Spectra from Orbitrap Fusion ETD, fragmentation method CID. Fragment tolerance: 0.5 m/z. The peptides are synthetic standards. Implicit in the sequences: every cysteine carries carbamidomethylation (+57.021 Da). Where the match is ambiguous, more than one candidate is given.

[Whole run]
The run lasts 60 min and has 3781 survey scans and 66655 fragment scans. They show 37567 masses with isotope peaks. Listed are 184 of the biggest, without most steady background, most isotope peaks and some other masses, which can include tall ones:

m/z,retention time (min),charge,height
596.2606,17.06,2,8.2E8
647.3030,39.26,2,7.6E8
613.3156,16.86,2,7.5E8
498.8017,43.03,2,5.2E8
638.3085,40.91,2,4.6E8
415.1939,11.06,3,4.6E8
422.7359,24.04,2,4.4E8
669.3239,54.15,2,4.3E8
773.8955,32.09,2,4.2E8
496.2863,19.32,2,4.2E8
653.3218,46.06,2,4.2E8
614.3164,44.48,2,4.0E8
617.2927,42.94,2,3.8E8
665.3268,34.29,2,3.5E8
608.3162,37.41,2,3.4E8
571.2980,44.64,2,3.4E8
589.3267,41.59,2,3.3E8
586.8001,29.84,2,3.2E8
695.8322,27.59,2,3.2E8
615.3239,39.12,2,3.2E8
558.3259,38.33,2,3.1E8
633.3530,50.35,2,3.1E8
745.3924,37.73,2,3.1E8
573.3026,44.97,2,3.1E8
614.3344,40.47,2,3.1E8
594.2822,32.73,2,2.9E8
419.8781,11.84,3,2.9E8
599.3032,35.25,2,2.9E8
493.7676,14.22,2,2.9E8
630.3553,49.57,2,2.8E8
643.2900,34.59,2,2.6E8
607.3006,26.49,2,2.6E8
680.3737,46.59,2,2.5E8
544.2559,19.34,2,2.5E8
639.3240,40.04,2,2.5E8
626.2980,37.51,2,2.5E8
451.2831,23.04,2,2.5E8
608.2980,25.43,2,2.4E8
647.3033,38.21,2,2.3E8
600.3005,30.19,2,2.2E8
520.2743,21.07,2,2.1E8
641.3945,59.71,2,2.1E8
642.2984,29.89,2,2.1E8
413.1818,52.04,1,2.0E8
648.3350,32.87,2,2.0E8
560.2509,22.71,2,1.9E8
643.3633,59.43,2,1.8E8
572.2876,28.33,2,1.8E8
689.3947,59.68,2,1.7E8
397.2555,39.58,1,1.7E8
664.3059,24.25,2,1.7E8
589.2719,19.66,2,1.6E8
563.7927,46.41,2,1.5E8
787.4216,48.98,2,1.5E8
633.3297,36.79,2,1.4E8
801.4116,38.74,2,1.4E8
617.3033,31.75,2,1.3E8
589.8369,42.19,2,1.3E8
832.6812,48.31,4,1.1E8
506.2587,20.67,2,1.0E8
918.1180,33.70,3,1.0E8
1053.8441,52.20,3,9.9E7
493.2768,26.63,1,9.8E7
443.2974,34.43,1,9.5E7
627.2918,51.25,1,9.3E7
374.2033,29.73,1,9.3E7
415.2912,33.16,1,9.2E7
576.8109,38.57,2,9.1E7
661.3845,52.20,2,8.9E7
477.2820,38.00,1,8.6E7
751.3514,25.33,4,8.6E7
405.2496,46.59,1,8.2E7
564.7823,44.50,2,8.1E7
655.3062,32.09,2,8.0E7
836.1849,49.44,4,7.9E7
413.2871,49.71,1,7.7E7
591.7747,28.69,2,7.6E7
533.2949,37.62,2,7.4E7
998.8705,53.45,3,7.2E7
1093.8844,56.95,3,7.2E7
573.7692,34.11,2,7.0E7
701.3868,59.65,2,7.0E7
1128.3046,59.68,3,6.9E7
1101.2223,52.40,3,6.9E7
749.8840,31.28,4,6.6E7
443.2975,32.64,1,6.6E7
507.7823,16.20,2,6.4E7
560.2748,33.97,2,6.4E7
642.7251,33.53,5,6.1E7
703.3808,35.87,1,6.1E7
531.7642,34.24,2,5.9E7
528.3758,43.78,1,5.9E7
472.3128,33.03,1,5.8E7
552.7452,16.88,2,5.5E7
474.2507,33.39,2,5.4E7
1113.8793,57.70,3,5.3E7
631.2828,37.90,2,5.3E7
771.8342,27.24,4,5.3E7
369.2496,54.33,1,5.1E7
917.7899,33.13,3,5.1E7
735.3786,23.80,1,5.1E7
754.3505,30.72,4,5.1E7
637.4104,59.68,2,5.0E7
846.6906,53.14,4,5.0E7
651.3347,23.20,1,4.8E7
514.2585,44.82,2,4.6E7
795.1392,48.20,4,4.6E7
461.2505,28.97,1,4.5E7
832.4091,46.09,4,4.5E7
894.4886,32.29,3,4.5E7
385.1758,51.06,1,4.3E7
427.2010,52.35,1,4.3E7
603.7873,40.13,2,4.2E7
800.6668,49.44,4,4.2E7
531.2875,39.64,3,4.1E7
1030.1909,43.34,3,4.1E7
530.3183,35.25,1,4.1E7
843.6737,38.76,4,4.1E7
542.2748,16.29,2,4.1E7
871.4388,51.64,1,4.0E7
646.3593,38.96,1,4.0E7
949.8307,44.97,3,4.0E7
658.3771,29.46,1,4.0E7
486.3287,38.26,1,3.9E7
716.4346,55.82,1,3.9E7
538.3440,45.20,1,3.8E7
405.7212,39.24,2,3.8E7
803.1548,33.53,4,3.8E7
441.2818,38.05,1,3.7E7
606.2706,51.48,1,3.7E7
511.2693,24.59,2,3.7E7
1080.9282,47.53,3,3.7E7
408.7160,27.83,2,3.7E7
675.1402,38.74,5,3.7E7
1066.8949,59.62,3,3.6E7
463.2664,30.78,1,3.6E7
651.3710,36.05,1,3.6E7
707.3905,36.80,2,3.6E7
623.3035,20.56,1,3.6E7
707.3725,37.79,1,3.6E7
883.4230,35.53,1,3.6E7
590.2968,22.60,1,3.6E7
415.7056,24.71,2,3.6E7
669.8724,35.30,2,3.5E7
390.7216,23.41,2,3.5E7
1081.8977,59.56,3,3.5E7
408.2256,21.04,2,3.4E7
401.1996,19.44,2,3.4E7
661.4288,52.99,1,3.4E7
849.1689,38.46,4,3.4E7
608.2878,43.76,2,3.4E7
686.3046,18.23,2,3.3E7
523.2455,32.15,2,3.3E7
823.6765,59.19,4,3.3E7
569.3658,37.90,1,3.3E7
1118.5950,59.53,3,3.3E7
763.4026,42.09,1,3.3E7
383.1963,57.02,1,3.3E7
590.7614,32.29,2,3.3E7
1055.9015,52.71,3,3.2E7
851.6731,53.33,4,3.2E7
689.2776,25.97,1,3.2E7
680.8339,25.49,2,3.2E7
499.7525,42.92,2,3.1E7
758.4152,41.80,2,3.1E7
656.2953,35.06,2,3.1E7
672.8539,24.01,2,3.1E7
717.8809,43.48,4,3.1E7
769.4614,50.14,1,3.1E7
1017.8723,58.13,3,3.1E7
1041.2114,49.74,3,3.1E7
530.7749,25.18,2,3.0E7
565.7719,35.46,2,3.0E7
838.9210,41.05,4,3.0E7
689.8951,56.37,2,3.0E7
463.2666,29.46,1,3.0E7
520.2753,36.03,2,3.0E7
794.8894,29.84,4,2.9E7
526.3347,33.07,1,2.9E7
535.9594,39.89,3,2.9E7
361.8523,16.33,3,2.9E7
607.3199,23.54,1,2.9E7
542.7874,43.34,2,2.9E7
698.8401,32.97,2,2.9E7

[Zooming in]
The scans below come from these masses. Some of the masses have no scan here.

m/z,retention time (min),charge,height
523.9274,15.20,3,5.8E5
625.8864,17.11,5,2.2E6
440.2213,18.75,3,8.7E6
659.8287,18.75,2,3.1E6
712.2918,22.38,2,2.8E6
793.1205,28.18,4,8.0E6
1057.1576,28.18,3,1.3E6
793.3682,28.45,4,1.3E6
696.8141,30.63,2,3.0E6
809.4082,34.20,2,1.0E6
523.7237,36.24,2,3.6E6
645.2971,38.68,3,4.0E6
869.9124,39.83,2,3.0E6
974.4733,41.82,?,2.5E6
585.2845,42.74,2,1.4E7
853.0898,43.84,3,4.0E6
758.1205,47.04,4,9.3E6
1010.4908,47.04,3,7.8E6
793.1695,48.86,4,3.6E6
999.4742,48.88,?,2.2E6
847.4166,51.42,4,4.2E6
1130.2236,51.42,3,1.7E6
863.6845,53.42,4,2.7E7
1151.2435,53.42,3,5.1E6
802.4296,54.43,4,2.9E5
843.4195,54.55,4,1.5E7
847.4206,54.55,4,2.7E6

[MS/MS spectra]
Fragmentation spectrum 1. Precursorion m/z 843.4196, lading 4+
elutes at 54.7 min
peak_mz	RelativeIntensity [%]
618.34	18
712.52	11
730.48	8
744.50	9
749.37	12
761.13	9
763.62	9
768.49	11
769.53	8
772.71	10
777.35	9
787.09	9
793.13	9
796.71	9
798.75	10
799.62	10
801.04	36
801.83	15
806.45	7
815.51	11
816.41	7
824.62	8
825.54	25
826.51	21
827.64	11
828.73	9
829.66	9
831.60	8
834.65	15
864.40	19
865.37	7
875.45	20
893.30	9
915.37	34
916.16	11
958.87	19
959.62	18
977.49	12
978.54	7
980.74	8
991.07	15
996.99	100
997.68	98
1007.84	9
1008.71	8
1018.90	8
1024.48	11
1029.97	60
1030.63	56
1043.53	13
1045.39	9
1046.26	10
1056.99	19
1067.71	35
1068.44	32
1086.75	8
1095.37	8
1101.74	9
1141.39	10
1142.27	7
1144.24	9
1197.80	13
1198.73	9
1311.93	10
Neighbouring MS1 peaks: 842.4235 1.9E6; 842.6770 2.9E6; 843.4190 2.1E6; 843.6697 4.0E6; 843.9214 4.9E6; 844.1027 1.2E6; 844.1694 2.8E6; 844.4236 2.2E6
Peaks accounted for: 618.34 [y6]; 749.37 [y7]; 801.04 [y21(3+)]; 864.40 [y8]; 865.37 [y8 13C]; 915.37 [y24(3+)]; 977.49 [y9]; 978.54 [y9 13C]; 980.74 [b26(3+)]; 996.99 [y26(3+)]; 1029.97 [y27(3+)]; 1067.71 [b19(2+)]; 1144.24 [y20(2+)]; 1197.80 [b21(2+) or b11]; 1311.93 [b23(2+)]
ID: GILVNMDNNIIQHYSNHVAFLLDMGELDGK, 99%

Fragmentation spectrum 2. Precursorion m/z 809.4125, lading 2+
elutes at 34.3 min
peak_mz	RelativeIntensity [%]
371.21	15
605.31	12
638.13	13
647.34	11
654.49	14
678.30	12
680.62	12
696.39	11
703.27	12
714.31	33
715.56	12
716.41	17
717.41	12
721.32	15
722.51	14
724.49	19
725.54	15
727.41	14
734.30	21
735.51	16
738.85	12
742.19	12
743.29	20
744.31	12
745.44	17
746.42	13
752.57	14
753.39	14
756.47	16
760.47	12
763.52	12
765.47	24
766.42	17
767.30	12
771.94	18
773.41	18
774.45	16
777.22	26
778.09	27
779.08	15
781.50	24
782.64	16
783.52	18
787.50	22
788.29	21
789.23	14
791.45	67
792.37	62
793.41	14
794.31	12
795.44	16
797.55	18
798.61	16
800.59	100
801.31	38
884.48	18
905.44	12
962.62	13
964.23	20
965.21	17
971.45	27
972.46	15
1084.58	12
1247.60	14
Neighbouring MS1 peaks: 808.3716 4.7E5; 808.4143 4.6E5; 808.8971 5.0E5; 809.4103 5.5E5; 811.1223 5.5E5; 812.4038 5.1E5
Peaks accounted for: 371.21 [y3 or b3]; 647.34 [b5]; 714.31 [y6]; 716.41 [b6-18]; 734.30 [b6]; 773.41 [b7-18]; 791.45 [b7]; 800.59 [parent-18(2+)]; 801.31 [parent-17(2+)]; 884.48 [y8]; 971.45 [y9]; 972.46 [y9 13C]; 1084.58 [y10]; 1247.60 [y11 or b11]
ID: LQEYLSGINNDPVR, 99%

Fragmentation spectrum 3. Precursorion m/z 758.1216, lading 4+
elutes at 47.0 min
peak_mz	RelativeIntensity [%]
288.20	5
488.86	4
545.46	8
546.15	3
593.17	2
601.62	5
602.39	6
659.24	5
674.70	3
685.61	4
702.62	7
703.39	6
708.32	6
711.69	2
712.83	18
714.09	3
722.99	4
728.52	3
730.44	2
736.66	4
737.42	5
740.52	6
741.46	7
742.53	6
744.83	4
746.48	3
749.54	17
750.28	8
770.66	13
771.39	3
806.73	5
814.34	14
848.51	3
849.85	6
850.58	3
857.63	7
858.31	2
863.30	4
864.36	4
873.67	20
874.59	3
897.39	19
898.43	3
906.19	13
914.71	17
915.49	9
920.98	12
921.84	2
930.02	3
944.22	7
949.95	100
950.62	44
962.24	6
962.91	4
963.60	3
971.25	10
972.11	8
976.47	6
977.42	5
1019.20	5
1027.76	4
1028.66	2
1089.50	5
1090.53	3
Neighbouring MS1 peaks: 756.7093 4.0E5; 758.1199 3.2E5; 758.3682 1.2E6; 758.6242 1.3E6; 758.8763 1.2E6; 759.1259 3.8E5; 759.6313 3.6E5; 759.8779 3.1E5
Peaks accounted for: 545.46 [b9(2+)]; 770.66 [y15(2+)]; 857.63 [y17(2+)]; 863.30 [b7]; 914.71 [y18(2+)]; 971.25 [y19(2+)]; 976.47 [b8]; 1027.76 [y20(2+)]; 1089.50 [b9]; 1090.53 [b9 13C]
ID: HSFFDDNILLNSSGPLIEHSSGSLTGER, 90%

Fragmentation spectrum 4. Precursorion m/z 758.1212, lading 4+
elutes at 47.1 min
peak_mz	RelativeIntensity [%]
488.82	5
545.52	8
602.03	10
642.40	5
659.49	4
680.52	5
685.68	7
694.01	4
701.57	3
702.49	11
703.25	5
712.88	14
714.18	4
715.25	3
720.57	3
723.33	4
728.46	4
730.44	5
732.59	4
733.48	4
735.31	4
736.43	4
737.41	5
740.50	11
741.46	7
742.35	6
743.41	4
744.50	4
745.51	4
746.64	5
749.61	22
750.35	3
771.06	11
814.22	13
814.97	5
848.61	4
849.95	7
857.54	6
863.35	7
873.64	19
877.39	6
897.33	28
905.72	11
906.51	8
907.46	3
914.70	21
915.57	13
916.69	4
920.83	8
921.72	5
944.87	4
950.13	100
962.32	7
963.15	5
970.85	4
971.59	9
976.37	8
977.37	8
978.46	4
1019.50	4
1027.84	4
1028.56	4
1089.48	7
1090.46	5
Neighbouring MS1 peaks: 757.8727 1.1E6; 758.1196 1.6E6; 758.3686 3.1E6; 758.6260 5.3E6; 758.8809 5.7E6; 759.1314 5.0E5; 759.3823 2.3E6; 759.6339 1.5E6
The same precursor as scan 3 and at about the same time. The peaks in common include scan 3's b7, b8, b9, b9(2+) and y18(2+).
Peaks accounted for: 545.52 [b9(2+)]; 602.03 [b10(2+)]; 702.49 [b12(2+) or y7-17]; 814.22 [y16(2+) or b15-18(2+)]; 863.35 [b7]; 905.72 [y18-18(2+)]; 914.70 [y18(2+)]; 976.37 [b8]; 1089.48 [b9]; 1090.46 [b9 13C]
ID: HSFFDDNILLNSSGPLIEHSSGSLTGER, 90%

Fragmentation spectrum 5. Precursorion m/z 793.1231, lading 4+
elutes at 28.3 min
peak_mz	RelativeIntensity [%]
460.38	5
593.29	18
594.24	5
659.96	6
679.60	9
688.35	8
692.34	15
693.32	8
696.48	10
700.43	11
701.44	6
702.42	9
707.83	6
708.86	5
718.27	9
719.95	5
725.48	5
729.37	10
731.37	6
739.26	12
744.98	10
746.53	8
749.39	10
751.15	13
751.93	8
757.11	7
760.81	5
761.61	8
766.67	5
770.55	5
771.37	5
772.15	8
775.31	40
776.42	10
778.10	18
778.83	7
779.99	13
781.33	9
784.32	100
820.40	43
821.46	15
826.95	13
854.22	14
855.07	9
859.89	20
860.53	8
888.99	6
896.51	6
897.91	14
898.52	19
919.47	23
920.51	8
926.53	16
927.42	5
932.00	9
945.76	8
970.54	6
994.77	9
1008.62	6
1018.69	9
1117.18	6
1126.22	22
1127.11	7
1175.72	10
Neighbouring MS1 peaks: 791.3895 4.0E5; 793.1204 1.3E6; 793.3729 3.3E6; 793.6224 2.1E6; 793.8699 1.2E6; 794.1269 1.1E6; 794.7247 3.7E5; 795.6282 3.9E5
Peaks accounted for: 593.29 [y5]; 594.24 [y5 13C]; 659.96 [y12(2+)]; 688.35 [y13(2+)]; 692.34 [y6]; 693.32 [y6 13C]; 700.43 [y19(3+)]; 784.32 [b22(3+)]; 820.40 [y7]; 821.46 [y7 13C]; 826.95 [b23(3+)]; 897.91 [b16(2+)]; 919.47 [y8]; 920.51 [y8 13C]; 926.53 [b17(2+)]; 932.00 [b26(3+)]; 994.77 [y27(3+)]; 1018.69 [b19(2+)]; 1126.22 [b21(2+)]; 1175.72 [b22(2+)]
ID: STHLSESESLPEHCLSGPSSQVQVDTTEK, 99%

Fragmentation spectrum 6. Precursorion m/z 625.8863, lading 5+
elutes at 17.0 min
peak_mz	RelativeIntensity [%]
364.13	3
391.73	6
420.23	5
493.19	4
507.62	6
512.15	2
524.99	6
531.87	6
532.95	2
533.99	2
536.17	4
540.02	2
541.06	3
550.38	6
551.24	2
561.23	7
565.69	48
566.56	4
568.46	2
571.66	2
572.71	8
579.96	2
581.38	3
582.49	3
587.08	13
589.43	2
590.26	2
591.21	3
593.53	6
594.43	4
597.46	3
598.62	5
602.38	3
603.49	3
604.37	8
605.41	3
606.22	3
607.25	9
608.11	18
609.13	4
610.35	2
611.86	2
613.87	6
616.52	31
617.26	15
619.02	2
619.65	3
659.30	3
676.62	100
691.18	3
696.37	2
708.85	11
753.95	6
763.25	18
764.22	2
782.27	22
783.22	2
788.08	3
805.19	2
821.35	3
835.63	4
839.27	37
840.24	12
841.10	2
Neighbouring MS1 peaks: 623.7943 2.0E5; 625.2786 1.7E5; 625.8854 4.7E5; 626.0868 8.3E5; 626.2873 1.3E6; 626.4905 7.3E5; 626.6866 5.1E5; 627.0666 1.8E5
Peaks accounted for: 364.13 [y3]; 493.19 [y4]; 607.25 [y10(2+)]; 676.62 [b18(3+)]; 708.85 [b19(3+)]; 763.25 [b20(3+)]; 782.27 [y6]; 783.22 [y6 13C]; 839.27 [y7]; 840.24 [y7 13C]
ID: SYVHSSLHRHIISHSGNNPYGCEECGK, 99%

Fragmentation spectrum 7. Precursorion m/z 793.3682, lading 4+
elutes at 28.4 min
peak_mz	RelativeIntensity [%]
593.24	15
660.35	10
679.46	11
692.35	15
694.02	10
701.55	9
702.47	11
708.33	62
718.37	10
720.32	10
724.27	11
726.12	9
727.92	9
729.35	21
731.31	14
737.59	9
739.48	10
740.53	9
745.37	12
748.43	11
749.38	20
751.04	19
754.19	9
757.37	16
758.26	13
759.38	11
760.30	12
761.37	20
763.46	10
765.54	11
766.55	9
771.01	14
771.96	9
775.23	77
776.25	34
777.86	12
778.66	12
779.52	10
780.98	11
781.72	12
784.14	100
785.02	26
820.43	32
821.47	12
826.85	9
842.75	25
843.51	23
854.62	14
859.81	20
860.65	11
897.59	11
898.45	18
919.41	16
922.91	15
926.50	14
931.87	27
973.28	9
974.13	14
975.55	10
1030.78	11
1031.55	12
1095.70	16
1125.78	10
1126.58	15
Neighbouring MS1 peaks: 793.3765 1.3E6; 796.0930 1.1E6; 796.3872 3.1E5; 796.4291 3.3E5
Peaks accounted for: 593.24 [y5]; 692.35 [y6]; 708.33 [b20(3+)]; 820.43 [y7]; 821.47 [y7 13C]; 854.62 [b15(2+)]; 919.41 [y8]; 926.50 [b17(2+)]; 1126.58 [b21(2+)]
ID: STHLSESESLPEHCLSGPSSQ[+0.9840]VQVDTTEK, 40%; else STHLSESESLPEHCLSGPSSQVQVDTTEK as its M+1 isotope, 25%; else STHLSESESLPEHCLSGPSSQVQ[+0.9840]VDTTEK, 10%

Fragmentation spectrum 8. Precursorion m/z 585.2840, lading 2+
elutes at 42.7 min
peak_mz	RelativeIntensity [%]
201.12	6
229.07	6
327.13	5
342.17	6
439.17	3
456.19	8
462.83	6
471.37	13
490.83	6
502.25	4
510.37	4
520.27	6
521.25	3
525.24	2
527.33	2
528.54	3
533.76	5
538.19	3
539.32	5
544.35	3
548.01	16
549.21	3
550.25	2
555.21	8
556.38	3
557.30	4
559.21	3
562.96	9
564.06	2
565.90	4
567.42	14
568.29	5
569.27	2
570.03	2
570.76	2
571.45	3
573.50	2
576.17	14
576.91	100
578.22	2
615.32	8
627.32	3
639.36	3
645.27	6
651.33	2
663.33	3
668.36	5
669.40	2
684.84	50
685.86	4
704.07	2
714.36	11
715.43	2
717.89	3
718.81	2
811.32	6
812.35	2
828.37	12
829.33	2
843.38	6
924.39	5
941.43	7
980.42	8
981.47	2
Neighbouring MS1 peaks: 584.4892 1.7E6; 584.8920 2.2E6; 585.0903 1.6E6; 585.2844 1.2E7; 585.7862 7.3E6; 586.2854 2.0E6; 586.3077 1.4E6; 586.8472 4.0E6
Peaks accounted for: 201.12 [a2]; 229.07 [b2]; 327.13 [y3]; 342.17 [b3]; 439.17 [y4-17]; 456.19 [y4]; 471.37 [y8(2+)]; 502.25 [b4]; 538.19 [y5-17]; 548.01 [b9(2+)]; 555.21 [y5]; 556.38 [y5 13C]; 576.17 [parent-18(2+)]; 615.32 [b5]; 651.33 [y6-17]; 668.36 [y6]; 669.40 [y6 13C]; 714.36 [b6]; 715.43 [b6 13C]; 811.32 [y7-17]; 812.35 [y7-17 13C]; 828.37 [y7]; 829.33 [y7 13C]; 843.38 [b7]; 924.39 [y8-17]; 941.43 [y8]; 980.42 [b8]; 981.47 [b8 13C]
ID: DILCLVEHNG, 99%

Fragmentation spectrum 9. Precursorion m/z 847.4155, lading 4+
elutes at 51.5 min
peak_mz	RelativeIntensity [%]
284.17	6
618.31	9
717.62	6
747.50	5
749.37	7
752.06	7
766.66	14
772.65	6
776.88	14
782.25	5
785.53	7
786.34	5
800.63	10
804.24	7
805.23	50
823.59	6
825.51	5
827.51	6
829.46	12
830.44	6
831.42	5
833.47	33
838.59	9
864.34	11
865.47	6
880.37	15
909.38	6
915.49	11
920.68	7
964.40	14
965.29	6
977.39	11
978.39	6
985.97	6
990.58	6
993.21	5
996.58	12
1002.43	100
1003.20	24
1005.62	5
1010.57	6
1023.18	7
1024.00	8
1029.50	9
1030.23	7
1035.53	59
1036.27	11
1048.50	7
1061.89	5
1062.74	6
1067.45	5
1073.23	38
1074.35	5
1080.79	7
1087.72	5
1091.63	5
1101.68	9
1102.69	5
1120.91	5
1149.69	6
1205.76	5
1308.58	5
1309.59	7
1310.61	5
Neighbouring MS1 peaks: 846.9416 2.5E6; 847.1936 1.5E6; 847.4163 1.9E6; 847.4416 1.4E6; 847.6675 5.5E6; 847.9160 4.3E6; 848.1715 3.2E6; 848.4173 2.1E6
Relative to scan 1, the neutral mass is about 15.98 Da heavier. Shared peaks include that scan's y6, y7, y8, y9 and y24(3+). Moved by the same mass, divided by the ion's charge: that scan's y26(3+) to 1002.43, y27(3+) to 1035.53.
Peaks accounted for: 284.17 [b3]; 618.31 [y6]; 749.37 [y7]; 766.66 [b20(3+)]; 864.34 [y8]; 865.47 [y8 13C]; 880.37 [b23(3+)]; 915.49 [y24(3+)]; 964.40 [y25(3+)]; 977.39 [y9]; 978.39 [y9 13C]; 990.58 [b17(2+)]; 1002.43 [y26(3+)]; 1029.50 [y27-18(3+) or y27-17(3+)]; 1035.53 [y27(3+)]; 1073.23 [y28(3+)]; 1087.72 [y19(2+)]; 1205.76 [b21(2+)]; 1308.58 [y12]
ID: GILVNM[+15.9949]DNNIIQHYSNHVAFLLDMGELDGK, 95%

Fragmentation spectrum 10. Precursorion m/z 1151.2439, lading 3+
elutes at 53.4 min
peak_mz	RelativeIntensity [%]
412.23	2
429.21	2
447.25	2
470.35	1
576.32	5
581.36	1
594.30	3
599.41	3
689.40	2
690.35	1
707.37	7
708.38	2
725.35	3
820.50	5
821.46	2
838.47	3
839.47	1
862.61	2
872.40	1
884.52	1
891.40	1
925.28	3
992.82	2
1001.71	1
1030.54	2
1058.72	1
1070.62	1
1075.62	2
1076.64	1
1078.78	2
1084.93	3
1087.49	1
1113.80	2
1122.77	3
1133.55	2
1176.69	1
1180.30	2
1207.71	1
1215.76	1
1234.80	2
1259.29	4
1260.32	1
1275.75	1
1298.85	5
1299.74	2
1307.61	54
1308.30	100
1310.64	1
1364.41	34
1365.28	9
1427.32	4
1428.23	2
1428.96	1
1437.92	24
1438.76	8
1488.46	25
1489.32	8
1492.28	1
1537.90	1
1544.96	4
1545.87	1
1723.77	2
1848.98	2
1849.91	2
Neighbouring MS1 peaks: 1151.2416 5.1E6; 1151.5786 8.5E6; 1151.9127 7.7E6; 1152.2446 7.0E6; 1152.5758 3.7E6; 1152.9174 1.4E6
Peaks accounted for: 599.41 [y5]; 707.37 [b6-18]; 708.38 [b6-18 13C]; 725.35 [b6]; 820.50 [b7-18]; 821.46 [b7-18 13C]; 838.47 [b7]; 839.47 [b7 13C]; 862.61 [y14(2+)]; 1084.93 [y27(3+)]; 1122.77 [y18(2+)]; 1259.29 [y21(2+)]; 1298.85 [y22-18(2+)]; 1307.61 [y22(2+)]; 1364.41 [y23(2+)]; 1427.32 [b24(2+)]; 1437.92 [y24(2+)]; 1488.46 [y25(2+)]; 1544.96 [y26(2+)]
ID: ISYLTFLPSADEIYDCKVEHWGLDEPLLK, 99%

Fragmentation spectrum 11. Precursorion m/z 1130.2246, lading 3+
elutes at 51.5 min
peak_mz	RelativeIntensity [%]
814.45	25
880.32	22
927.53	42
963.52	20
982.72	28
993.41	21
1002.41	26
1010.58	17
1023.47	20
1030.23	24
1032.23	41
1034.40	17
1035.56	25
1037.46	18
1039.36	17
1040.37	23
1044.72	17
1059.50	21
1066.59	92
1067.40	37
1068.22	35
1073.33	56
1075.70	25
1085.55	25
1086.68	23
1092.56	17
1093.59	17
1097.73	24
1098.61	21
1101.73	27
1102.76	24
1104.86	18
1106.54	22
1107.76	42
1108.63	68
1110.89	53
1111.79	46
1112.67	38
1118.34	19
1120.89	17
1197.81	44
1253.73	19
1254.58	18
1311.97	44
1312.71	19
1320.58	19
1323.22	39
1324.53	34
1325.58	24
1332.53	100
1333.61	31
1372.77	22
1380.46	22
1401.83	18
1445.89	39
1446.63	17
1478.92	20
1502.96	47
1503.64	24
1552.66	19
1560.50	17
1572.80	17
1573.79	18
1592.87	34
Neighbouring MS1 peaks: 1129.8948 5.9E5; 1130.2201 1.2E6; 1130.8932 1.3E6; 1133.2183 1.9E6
Peaks accounted for: 880.32 [y8]; 963.52 [y17(2+)]; 993.41 [y9]; 1032.23 [y18(2+)]; 1073.33 [y28(3+)]; 1106.54 [y10]; 1110.89 [y29(3+)]; 1197.81 [b11 or b21(2+)]; 1253.73 [y11]; 1311.97 [b23(2+)]; 1323.22 [y23(2+)]; 1324.53 [y12]; 1446.63 [y25(2+)]; 1478.92 [b26(2+)]; 1502.96 [y26(2+)]; 1552.66 [y27(2+)]; 1592.87 [b28(2+)]
ID: GILVNMDNNIIQHYSN[+0.9840]HVAFLLDM[+15.9949]GELDGK as its M+1 isotope, 30%; else GILVNMDNN[+0.9840]IIQHYSNHVAFLLDM[+15.9949]GELDGK as its M+1 isotope, 25%; else GILVNMDN[+0.9840]NIIQHYSNHVAFLLDM[+15.9949]GELDGK as its M+1 isotope, 25%; else GILVN[+0.9840]MDNNIIQHYSNHVAFLLDM[+15.9949]GELDGK as its M+1 isotope, 5%

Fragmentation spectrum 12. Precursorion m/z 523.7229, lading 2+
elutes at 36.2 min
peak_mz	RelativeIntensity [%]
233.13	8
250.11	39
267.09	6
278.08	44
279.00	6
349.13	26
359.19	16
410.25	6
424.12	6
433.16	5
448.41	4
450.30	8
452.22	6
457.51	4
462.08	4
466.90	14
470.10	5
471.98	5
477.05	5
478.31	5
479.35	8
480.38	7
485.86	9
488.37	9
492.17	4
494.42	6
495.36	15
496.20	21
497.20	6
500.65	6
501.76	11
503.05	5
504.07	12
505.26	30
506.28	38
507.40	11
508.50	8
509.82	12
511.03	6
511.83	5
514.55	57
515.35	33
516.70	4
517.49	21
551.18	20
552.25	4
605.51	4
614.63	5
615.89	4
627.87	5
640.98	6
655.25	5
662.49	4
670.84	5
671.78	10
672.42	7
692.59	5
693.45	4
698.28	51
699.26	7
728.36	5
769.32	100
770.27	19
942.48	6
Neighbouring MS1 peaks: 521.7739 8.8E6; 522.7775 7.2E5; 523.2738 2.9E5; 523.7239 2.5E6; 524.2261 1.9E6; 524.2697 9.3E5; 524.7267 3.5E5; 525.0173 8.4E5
Peaks accounted for: 250.11 [a2]; 278.08 [b2]; 349.13 [b3]; 450.30 [y3]; 466.90 [y7(2+)]; 496.20 [b4]; 497.20 [b4 13C]; 514.55 [parent-18(2+)]; 551.18 [y4]; 552.25 [y4 13C]; 698.28 [y5]; 699.26 [y5 13C]; 728.36 [b6]; 769.32 [y6]; 770.27 [y6 13C]
ID: NYAFTMHY, 99%

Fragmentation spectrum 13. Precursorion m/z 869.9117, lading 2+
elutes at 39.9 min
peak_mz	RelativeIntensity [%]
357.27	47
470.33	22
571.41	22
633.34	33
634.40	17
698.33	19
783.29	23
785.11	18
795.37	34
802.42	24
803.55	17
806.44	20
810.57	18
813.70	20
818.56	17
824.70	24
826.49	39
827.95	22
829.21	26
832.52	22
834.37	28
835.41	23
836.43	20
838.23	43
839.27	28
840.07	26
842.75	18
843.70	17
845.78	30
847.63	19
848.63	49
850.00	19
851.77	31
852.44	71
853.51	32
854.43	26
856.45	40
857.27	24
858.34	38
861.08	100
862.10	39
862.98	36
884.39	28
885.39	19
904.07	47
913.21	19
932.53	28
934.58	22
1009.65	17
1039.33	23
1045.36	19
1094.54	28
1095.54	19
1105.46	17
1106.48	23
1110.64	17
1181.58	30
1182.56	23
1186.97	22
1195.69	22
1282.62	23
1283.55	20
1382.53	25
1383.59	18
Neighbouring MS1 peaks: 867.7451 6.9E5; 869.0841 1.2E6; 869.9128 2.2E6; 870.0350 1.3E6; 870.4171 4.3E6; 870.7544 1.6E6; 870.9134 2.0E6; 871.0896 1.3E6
Peaks accounted for: 357.27 [y3]; 470.33 [y4]; 633.34 [y5]; 634.40 [y5 13C]; 847.63 [y7]; 861.08 [parent-18(2+)]; 934.58 [y8]; 1094.54 [y9]; 1095.54 [y9 13C]; 1106.48 [b10]; 1181.58 [y10]; 1182.56 [y10 13C]; 1282.62 [y11]; 1283.55 [y11 13C]; 1382.53 [b12]; 1383.59 [b12 13C]
ID: PDEDTSCSTIYLPLK, 99%

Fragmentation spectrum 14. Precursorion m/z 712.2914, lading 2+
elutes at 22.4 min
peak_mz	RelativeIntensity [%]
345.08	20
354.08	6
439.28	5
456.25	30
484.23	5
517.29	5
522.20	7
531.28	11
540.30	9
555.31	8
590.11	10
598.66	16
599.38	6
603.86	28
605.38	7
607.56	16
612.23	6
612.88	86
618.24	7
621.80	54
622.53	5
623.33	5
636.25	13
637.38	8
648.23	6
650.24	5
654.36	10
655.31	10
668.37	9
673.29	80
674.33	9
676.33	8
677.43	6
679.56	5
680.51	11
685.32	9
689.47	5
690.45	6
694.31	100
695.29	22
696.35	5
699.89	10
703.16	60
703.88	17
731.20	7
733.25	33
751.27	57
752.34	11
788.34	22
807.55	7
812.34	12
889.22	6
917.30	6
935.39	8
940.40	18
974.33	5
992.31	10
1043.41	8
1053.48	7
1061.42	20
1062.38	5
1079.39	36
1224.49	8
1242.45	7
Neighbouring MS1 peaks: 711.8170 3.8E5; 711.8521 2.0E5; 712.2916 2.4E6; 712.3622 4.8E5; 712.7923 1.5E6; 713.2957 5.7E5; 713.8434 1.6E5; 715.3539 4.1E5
Peaks accounted for: 345.08 [y2]; 517.29 [b5-18]; 540.30 [b11(2+)]; 618.24 [b6-18]; 621.80 [b12(2+)]; 636.25 [b6]; 673.29 [y6]; 674.33 [y6 13C]; 703.16 [parent-18(2+)]; 733.25 [b7-18]; 751.27 [b7]; 752.34 [b7 13C]; 788.34 [y7]; 917.30 [b9-18]; 935.39 [b9]; 974.33 [b10-18]; 992.31 [b10]; 1061.42 [b11-18]; 1079.39 [b11]; 1224.49 [b12-18]; 1242.45 [b12]
ID: EHGPNTDPSGSYY, 99%

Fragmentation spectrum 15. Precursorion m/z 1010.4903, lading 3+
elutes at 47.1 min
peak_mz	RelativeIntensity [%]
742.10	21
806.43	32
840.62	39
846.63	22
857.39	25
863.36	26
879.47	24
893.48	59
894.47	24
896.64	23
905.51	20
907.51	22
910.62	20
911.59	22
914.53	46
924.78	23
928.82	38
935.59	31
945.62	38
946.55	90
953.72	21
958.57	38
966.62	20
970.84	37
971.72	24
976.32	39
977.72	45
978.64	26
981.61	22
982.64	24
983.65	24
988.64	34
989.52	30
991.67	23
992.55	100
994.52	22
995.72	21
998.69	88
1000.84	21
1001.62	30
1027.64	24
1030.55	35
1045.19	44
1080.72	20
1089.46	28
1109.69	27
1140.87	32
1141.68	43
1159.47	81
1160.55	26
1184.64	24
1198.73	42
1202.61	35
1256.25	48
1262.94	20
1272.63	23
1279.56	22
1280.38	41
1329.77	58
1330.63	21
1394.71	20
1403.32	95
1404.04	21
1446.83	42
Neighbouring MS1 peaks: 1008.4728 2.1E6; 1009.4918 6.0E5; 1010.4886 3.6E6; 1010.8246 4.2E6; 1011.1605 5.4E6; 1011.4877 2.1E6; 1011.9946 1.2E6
Same neutral mass as scan 4, at another charge and at about the same time. The peaks in common include scan 4's b7, b9 and y18(2+).
Peaks accounted for: 742.10 [y14(2+) or b20(3+)]; 806.43 [y8]; 857.39 [y17(2+)]; 863.36 [b7]; 879.47 [b16(2+)]; 893.48 [y9]; 894.47 [y9 13C]; 914.53 [y18(2+)]; 970.84 [y19(2+)]; 991.67 [b18-18(2+)]; 1000.84 [b18(2+)]; 1027.64 [y20(2+)]; 1030.55 [y10]; 1089.46 [b9]; 1159.47 [y11]; 1160.55 [y11 13C]; 1184.64 [b10-18 or b22(2+)]; 1198.73 [y23(2+)]; 1202.61 [b10]; 1256.25 [y24(2+)]; 1272.63 [y12]; 1329.77 [y25(2+)]; 1403.32 [y26(2+)]; 1446.83 [y27(2+)]
ID: HSFFDDNILLNSSGPLIEHSSGSLTGER, 99%

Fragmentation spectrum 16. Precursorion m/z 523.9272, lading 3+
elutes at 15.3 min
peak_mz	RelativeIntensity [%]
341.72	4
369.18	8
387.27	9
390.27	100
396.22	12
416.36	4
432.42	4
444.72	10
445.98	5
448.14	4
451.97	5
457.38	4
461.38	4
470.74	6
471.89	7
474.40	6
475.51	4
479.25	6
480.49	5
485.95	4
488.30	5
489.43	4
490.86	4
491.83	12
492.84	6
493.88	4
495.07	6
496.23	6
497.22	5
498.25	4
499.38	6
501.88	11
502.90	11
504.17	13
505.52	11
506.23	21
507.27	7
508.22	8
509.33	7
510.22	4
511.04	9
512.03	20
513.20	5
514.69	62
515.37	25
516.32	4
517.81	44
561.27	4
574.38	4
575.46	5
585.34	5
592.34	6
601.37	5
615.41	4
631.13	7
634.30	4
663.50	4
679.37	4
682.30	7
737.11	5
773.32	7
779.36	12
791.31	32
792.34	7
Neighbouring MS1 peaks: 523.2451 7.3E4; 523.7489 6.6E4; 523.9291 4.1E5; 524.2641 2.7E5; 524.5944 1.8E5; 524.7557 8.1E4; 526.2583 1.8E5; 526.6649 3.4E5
Peaks accounted for: 369.18 [y3]; 387.27 [b8-18(2+)]; 390.27 [y7(2+)]; 396.22 [b8(2+) or a5]; 444.72 [b9(2+)]; 491.83 [y14(3+)]; 505.52 [y9(2+)]; 517.81 [parent-18(3+)]; 561.27 [b6]; 585.34 [y5]; 682.30 [y6]; 779.36 [y7]; 791.31 [b8]; 792.34 [b8 13C]
ID: PPTAGHTEPPSEPPR, 99%

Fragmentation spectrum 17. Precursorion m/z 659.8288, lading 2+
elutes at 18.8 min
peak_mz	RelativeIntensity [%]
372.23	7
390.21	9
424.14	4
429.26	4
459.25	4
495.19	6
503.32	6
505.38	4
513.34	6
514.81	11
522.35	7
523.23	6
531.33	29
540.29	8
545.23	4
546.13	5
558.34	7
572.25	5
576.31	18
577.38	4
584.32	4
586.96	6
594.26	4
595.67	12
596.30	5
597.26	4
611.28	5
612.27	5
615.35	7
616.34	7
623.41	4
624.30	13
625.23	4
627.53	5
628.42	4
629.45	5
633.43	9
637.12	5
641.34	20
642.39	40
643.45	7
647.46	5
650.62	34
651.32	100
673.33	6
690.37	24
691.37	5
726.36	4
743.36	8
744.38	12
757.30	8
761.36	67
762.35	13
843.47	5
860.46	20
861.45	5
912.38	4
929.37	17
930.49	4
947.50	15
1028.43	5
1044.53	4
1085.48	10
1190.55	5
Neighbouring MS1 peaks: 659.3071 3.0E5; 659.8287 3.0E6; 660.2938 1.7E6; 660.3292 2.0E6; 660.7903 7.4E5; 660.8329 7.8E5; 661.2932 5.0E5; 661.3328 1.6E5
Peaks accounted for: 390.21 [y3]; 459.25 [b5]; 531.33 [y9(2+)]; 540.29 [b6-18]; 576.31 [y4]; 577.38 [y4 13C]; 595.67 [y10(2+)]; 611.28 [b7-18]; 624.30 [y11(2+)]; 650.62 [parent-18(2+)]; 673.33 [y5-17]; 690.37 [y5]; 691.37 [y5 13C]; 726.36 [b8-17]; 744.38 [y6-17]; 761.36 [y6]; 762.35 [y6 13C]; 843.47 [y7-17]; 860.46 [y7]; 861.45 [y7 13C]; 912.38 [b9-17]; 929.37 [b9]; 947.50 [y8]; 1044.53 [y9-17]; 1085.48 [b10]; 1190.55 [y10]
ID: AGENSVANWRSK, 99%

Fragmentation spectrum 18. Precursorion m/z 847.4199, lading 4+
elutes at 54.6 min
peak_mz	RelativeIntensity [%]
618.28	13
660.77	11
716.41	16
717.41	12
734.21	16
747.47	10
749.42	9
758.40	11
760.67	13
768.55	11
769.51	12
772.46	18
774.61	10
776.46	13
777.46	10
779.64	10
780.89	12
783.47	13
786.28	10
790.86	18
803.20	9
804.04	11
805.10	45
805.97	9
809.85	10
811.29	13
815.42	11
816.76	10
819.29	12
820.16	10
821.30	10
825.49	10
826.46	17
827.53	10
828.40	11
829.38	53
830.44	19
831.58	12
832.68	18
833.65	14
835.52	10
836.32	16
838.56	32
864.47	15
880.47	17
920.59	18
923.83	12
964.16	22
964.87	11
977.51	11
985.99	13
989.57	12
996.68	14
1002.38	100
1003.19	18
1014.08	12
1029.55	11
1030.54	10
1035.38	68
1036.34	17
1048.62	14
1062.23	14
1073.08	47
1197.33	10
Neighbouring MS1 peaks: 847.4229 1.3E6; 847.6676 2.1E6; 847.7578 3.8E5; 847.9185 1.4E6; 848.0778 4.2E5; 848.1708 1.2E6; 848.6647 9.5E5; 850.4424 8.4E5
Same precursor as scan 9, but 3 min later. Shared peaks include that scan's y6, y7, y8, y9, y26(3+), y27(3+) and y28(3+).
Peaks accounted for: 618.28 [y6]; 749.42 [y7]; 864.47 [y8]; 977.51 [y9]; 1002.38 [y26(3+)]; 1035.38 [y27(3+)]; 1073.08 [y28(3+)]
ID: GILVNM[+15.9949]DNNIIQHYSNHVAFLLDMGELDGK, 90%; else GILVNMDNNIIQHYSNHVAFLLDM[+15.9949]GELDGK, 5%
These differ only in where the modification sits.

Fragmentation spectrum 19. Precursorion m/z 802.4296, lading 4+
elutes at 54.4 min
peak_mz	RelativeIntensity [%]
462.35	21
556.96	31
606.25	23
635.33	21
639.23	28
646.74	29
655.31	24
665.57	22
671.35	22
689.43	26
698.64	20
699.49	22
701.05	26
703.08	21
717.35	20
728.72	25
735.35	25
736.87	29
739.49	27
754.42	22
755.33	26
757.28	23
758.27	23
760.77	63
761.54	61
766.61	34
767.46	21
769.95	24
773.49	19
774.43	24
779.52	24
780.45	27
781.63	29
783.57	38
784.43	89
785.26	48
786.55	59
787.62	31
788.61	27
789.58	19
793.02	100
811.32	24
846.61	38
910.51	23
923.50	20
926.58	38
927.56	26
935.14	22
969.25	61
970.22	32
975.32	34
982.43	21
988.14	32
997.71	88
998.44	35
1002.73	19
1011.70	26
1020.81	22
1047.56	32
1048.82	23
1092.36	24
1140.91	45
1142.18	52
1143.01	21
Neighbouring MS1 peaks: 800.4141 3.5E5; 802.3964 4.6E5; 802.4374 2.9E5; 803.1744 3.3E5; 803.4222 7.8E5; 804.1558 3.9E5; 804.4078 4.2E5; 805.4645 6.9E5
Peaks accounted for: 462.35 [y7(2+)]; 639.23 [y5]; 655.31 [b6]; 784.43 [y21(3+)]; 846.61 [y14(2+)]; 923.50 [y7]; 926.58 [b9]; 927.56 [b9 13C]; 975.32 [y17(2+)]; 1048.82 [y18(2+)]; 1092.36 [y19(2+)]; 1140.91 [y20(2+)]; 1142.18 [b22(2+)]
ID: VSFAHLSLAPSFGSLVALKELDM[+15.9949]HGIFFR as its M+1 isotope, 90%

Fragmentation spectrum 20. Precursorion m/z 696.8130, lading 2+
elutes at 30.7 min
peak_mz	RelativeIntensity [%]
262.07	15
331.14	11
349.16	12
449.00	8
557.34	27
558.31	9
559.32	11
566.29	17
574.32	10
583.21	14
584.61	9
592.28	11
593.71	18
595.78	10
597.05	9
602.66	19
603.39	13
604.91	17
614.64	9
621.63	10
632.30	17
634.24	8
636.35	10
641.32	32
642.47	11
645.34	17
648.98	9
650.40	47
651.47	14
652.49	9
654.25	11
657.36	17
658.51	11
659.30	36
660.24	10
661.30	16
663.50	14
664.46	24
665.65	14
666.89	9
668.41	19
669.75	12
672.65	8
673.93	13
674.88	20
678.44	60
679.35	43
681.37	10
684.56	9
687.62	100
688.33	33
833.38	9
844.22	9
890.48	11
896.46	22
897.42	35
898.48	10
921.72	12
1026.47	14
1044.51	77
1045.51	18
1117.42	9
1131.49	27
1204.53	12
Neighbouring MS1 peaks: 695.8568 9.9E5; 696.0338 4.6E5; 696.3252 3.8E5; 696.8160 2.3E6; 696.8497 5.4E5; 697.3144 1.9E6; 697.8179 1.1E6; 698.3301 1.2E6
Peaks accounted for: 262.07 [b2]; 331.14 [b3-18]; 349.16 [b3]; 566.29 [y12(2+) or y6-17]; 583.21 [y6]; 659.30 [b13(2+)]; 687.62 [parent-18(2+)]; 833.38 [y8]; 890.48 [y9]; 1026.47 [y11-18]; 1044.51 [y11]; 1045.51 [y11 13C]; 1117.42 [b11]; 1131.49 [y12]; 1204.53 [b12]
ID: CTSPGGSYGHLSIG, 99%

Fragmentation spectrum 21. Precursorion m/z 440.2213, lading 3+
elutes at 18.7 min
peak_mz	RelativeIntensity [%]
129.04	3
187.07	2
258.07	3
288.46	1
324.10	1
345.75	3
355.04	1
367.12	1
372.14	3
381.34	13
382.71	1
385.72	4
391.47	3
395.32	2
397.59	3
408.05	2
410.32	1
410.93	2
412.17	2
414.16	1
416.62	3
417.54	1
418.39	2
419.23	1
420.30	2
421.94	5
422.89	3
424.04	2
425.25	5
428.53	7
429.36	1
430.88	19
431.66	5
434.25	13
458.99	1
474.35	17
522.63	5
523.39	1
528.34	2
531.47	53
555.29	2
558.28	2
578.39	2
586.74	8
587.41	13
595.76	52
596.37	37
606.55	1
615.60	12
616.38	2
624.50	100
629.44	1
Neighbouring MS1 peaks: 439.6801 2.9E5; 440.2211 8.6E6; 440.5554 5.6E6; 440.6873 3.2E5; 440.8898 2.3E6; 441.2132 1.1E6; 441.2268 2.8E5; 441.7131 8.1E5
Same neutral mass as scan 17, at another charge and at about the same time. Recurring here: scan 17's y9(2+), y10(2+) and y11(2+).
Peaks accounted for: 258.07 [b3]; 345.75 [y5(2+)]; 381.34 [y6(2+)]; 430.88 [y7(2+)]; 434.25 [parent-18(3+)]; 474.35 [y8(2+)]; 531.47 [y9(2+)]; 595.76 [y10(2+)]; 615.60 [y11-18(2+) or y11-17(2+)]; 624.50 [y11(2+)]
ID: AGENSVANWRSK, 99%

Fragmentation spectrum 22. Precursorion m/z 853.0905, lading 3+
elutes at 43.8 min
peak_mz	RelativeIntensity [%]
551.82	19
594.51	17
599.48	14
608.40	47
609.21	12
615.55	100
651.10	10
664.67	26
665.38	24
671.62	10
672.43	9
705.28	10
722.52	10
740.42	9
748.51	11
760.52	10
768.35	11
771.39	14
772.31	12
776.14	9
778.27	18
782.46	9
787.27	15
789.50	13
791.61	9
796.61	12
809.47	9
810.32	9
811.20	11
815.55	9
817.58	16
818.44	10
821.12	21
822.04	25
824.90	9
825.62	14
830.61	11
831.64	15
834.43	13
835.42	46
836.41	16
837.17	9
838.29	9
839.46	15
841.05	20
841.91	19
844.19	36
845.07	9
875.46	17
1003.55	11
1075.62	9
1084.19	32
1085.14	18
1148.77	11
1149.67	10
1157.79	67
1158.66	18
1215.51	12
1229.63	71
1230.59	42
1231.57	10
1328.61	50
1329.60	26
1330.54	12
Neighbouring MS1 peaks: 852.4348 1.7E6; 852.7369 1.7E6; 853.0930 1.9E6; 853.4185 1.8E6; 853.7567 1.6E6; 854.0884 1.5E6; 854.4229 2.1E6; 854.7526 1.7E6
Peaks accounted for: 551.82 [b10(2+)]; 608.40 [b11(2+)]; 615.55 [y11(2+)]; 705.28 [y6]; 875.46 [y8]; 1003.55 [y9]; 1084.19 [b20(2+)]; 1157.79 [b21(2+)]; 1215.51 [b11]; 1229.63 [y11]; 1328.61 [b12]; 1329.60 [b12 13C]
ID: PAMSSHFTQDLLPEQGIQDAFPK, 90%

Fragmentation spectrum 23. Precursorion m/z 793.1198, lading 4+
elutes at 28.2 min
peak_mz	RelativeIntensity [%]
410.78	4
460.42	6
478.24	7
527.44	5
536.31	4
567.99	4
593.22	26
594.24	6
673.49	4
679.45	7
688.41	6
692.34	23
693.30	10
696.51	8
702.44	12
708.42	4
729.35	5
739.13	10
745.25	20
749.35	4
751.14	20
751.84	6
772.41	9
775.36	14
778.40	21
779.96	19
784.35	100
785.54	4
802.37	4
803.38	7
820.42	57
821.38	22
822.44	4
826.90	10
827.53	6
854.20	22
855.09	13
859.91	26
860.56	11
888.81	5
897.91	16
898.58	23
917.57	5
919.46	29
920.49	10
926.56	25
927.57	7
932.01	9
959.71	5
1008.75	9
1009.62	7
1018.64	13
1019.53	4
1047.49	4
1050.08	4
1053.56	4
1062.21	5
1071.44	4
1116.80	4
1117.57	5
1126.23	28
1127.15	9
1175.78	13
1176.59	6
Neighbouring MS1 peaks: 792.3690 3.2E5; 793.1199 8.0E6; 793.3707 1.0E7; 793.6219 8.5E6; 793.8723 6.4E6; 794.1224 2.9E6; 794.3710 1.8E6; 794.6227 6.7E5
The same precursor as scan 5 and at about the same time. Recurring here: that scan's b22(3+), b23(3+), b26(3+), y5, y6, y7, y8 and y13(2+).
Peaks accounted for: 478.24 [y4]; 536.31 [b10(2+)]; 593.22 [y5]; 594.24 [y5 13C]; 688.41 [y13(2+)]; 692.34 [y6]; 693.30 [y6 13C]; 751.14 [b21(3+)]; 784.35 [b22(3+)]; 802.37 [y7-18]; 803.38 [y7-17]; 820.42 [y7]; 821.38 [y7 13C]; 826.90 [b23(3+)]; 897.91 [b16(2+)]; 919.46 [y8]; 920.49 [y8 13C]; 926.56 [b17(2+)]; 932.01 [b26(3+)]; 1008.75 [b28(3+)]; 1018.64 [b19(2+)]; 1047.49 [y9]; 1050.08 [y19(2+)]; 1062.21 [b20(2+)]; 1071.44 [b10]; 1126.23 [b21(2+)]; 1175.78 [b22(2+)]
ID: STHLSESESLPEHCLSGPSSQVQVDTTEK, 90%

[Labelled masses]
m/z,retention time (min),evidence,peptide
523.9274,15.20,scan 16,PPTAGHTEPPSEPPR
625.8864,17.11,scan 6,SYVHSSLHRHIISHSGNNPYGCEECGK
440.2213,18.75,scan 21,AGENSVANWRSK
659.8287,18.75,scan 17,AGENSVANWRSK
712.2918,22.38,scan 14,EHGPNTDPSGSYY
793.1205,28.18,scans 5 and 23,STHLSESESLPEHCLSGPSSQVQVDTTEK
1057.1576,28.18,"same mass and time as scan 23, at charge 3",STHLSESESLPEHCLSGPSSQVQVDTTEK
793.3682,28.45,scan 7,STHLSESESLPEHCLSGPSSQ[+0.9840]VQVDTTEK (only a guess)
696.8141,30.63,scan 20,CTSPGGSYGHLSIG
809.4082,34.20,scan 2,LQEYLSGINNDPVR
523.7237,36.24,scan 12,NYAFTMHY
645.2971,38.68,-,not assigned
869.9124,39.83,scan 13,PDEDTSCSTIYLPLK
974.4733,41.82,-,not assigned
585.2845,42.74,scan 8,DILCLVEHNG
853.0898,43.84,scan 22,PAMSSHFTQDLLPEQGIQDAFPK
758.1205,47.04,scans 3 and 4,HSFFDDNILLNSSGPLIEHSSGSLTGER
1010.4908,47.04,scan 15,HSFFDDNILLNSSGPLIEHSSGSLTGER
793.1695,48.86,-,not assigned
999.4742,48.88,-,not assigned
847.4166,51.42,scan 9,GILVNM[+15.9949]DNNIIQHYSNHVAFLLDMGELDGK
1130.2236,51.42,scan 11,GILVNMDNNIIQHYSN[+0.9840]HVAFLLDM[+15.9949]GELDGK as its M+1 isotope (uncertain)
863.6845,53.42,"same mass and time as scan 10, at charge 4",ISYLTFLPSADEIYDCKVEHWGLDEPLLK
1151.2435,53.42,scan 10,ISYLTFLPSADEIYDCKVEHWGLDEPLLK
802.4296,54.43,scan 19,VSFAHLSLAPSFGSLVALKELDM[+15.9949]HGIFFR as its M+1 isotope
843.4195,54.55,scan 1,GILVNMDNNIIQHYSNHVAFLLDMGELDGK
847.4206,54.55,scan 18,GILVNM[+15.9949]DNNIIQHYSNHVAFLLDMGELDGK (site uncertain)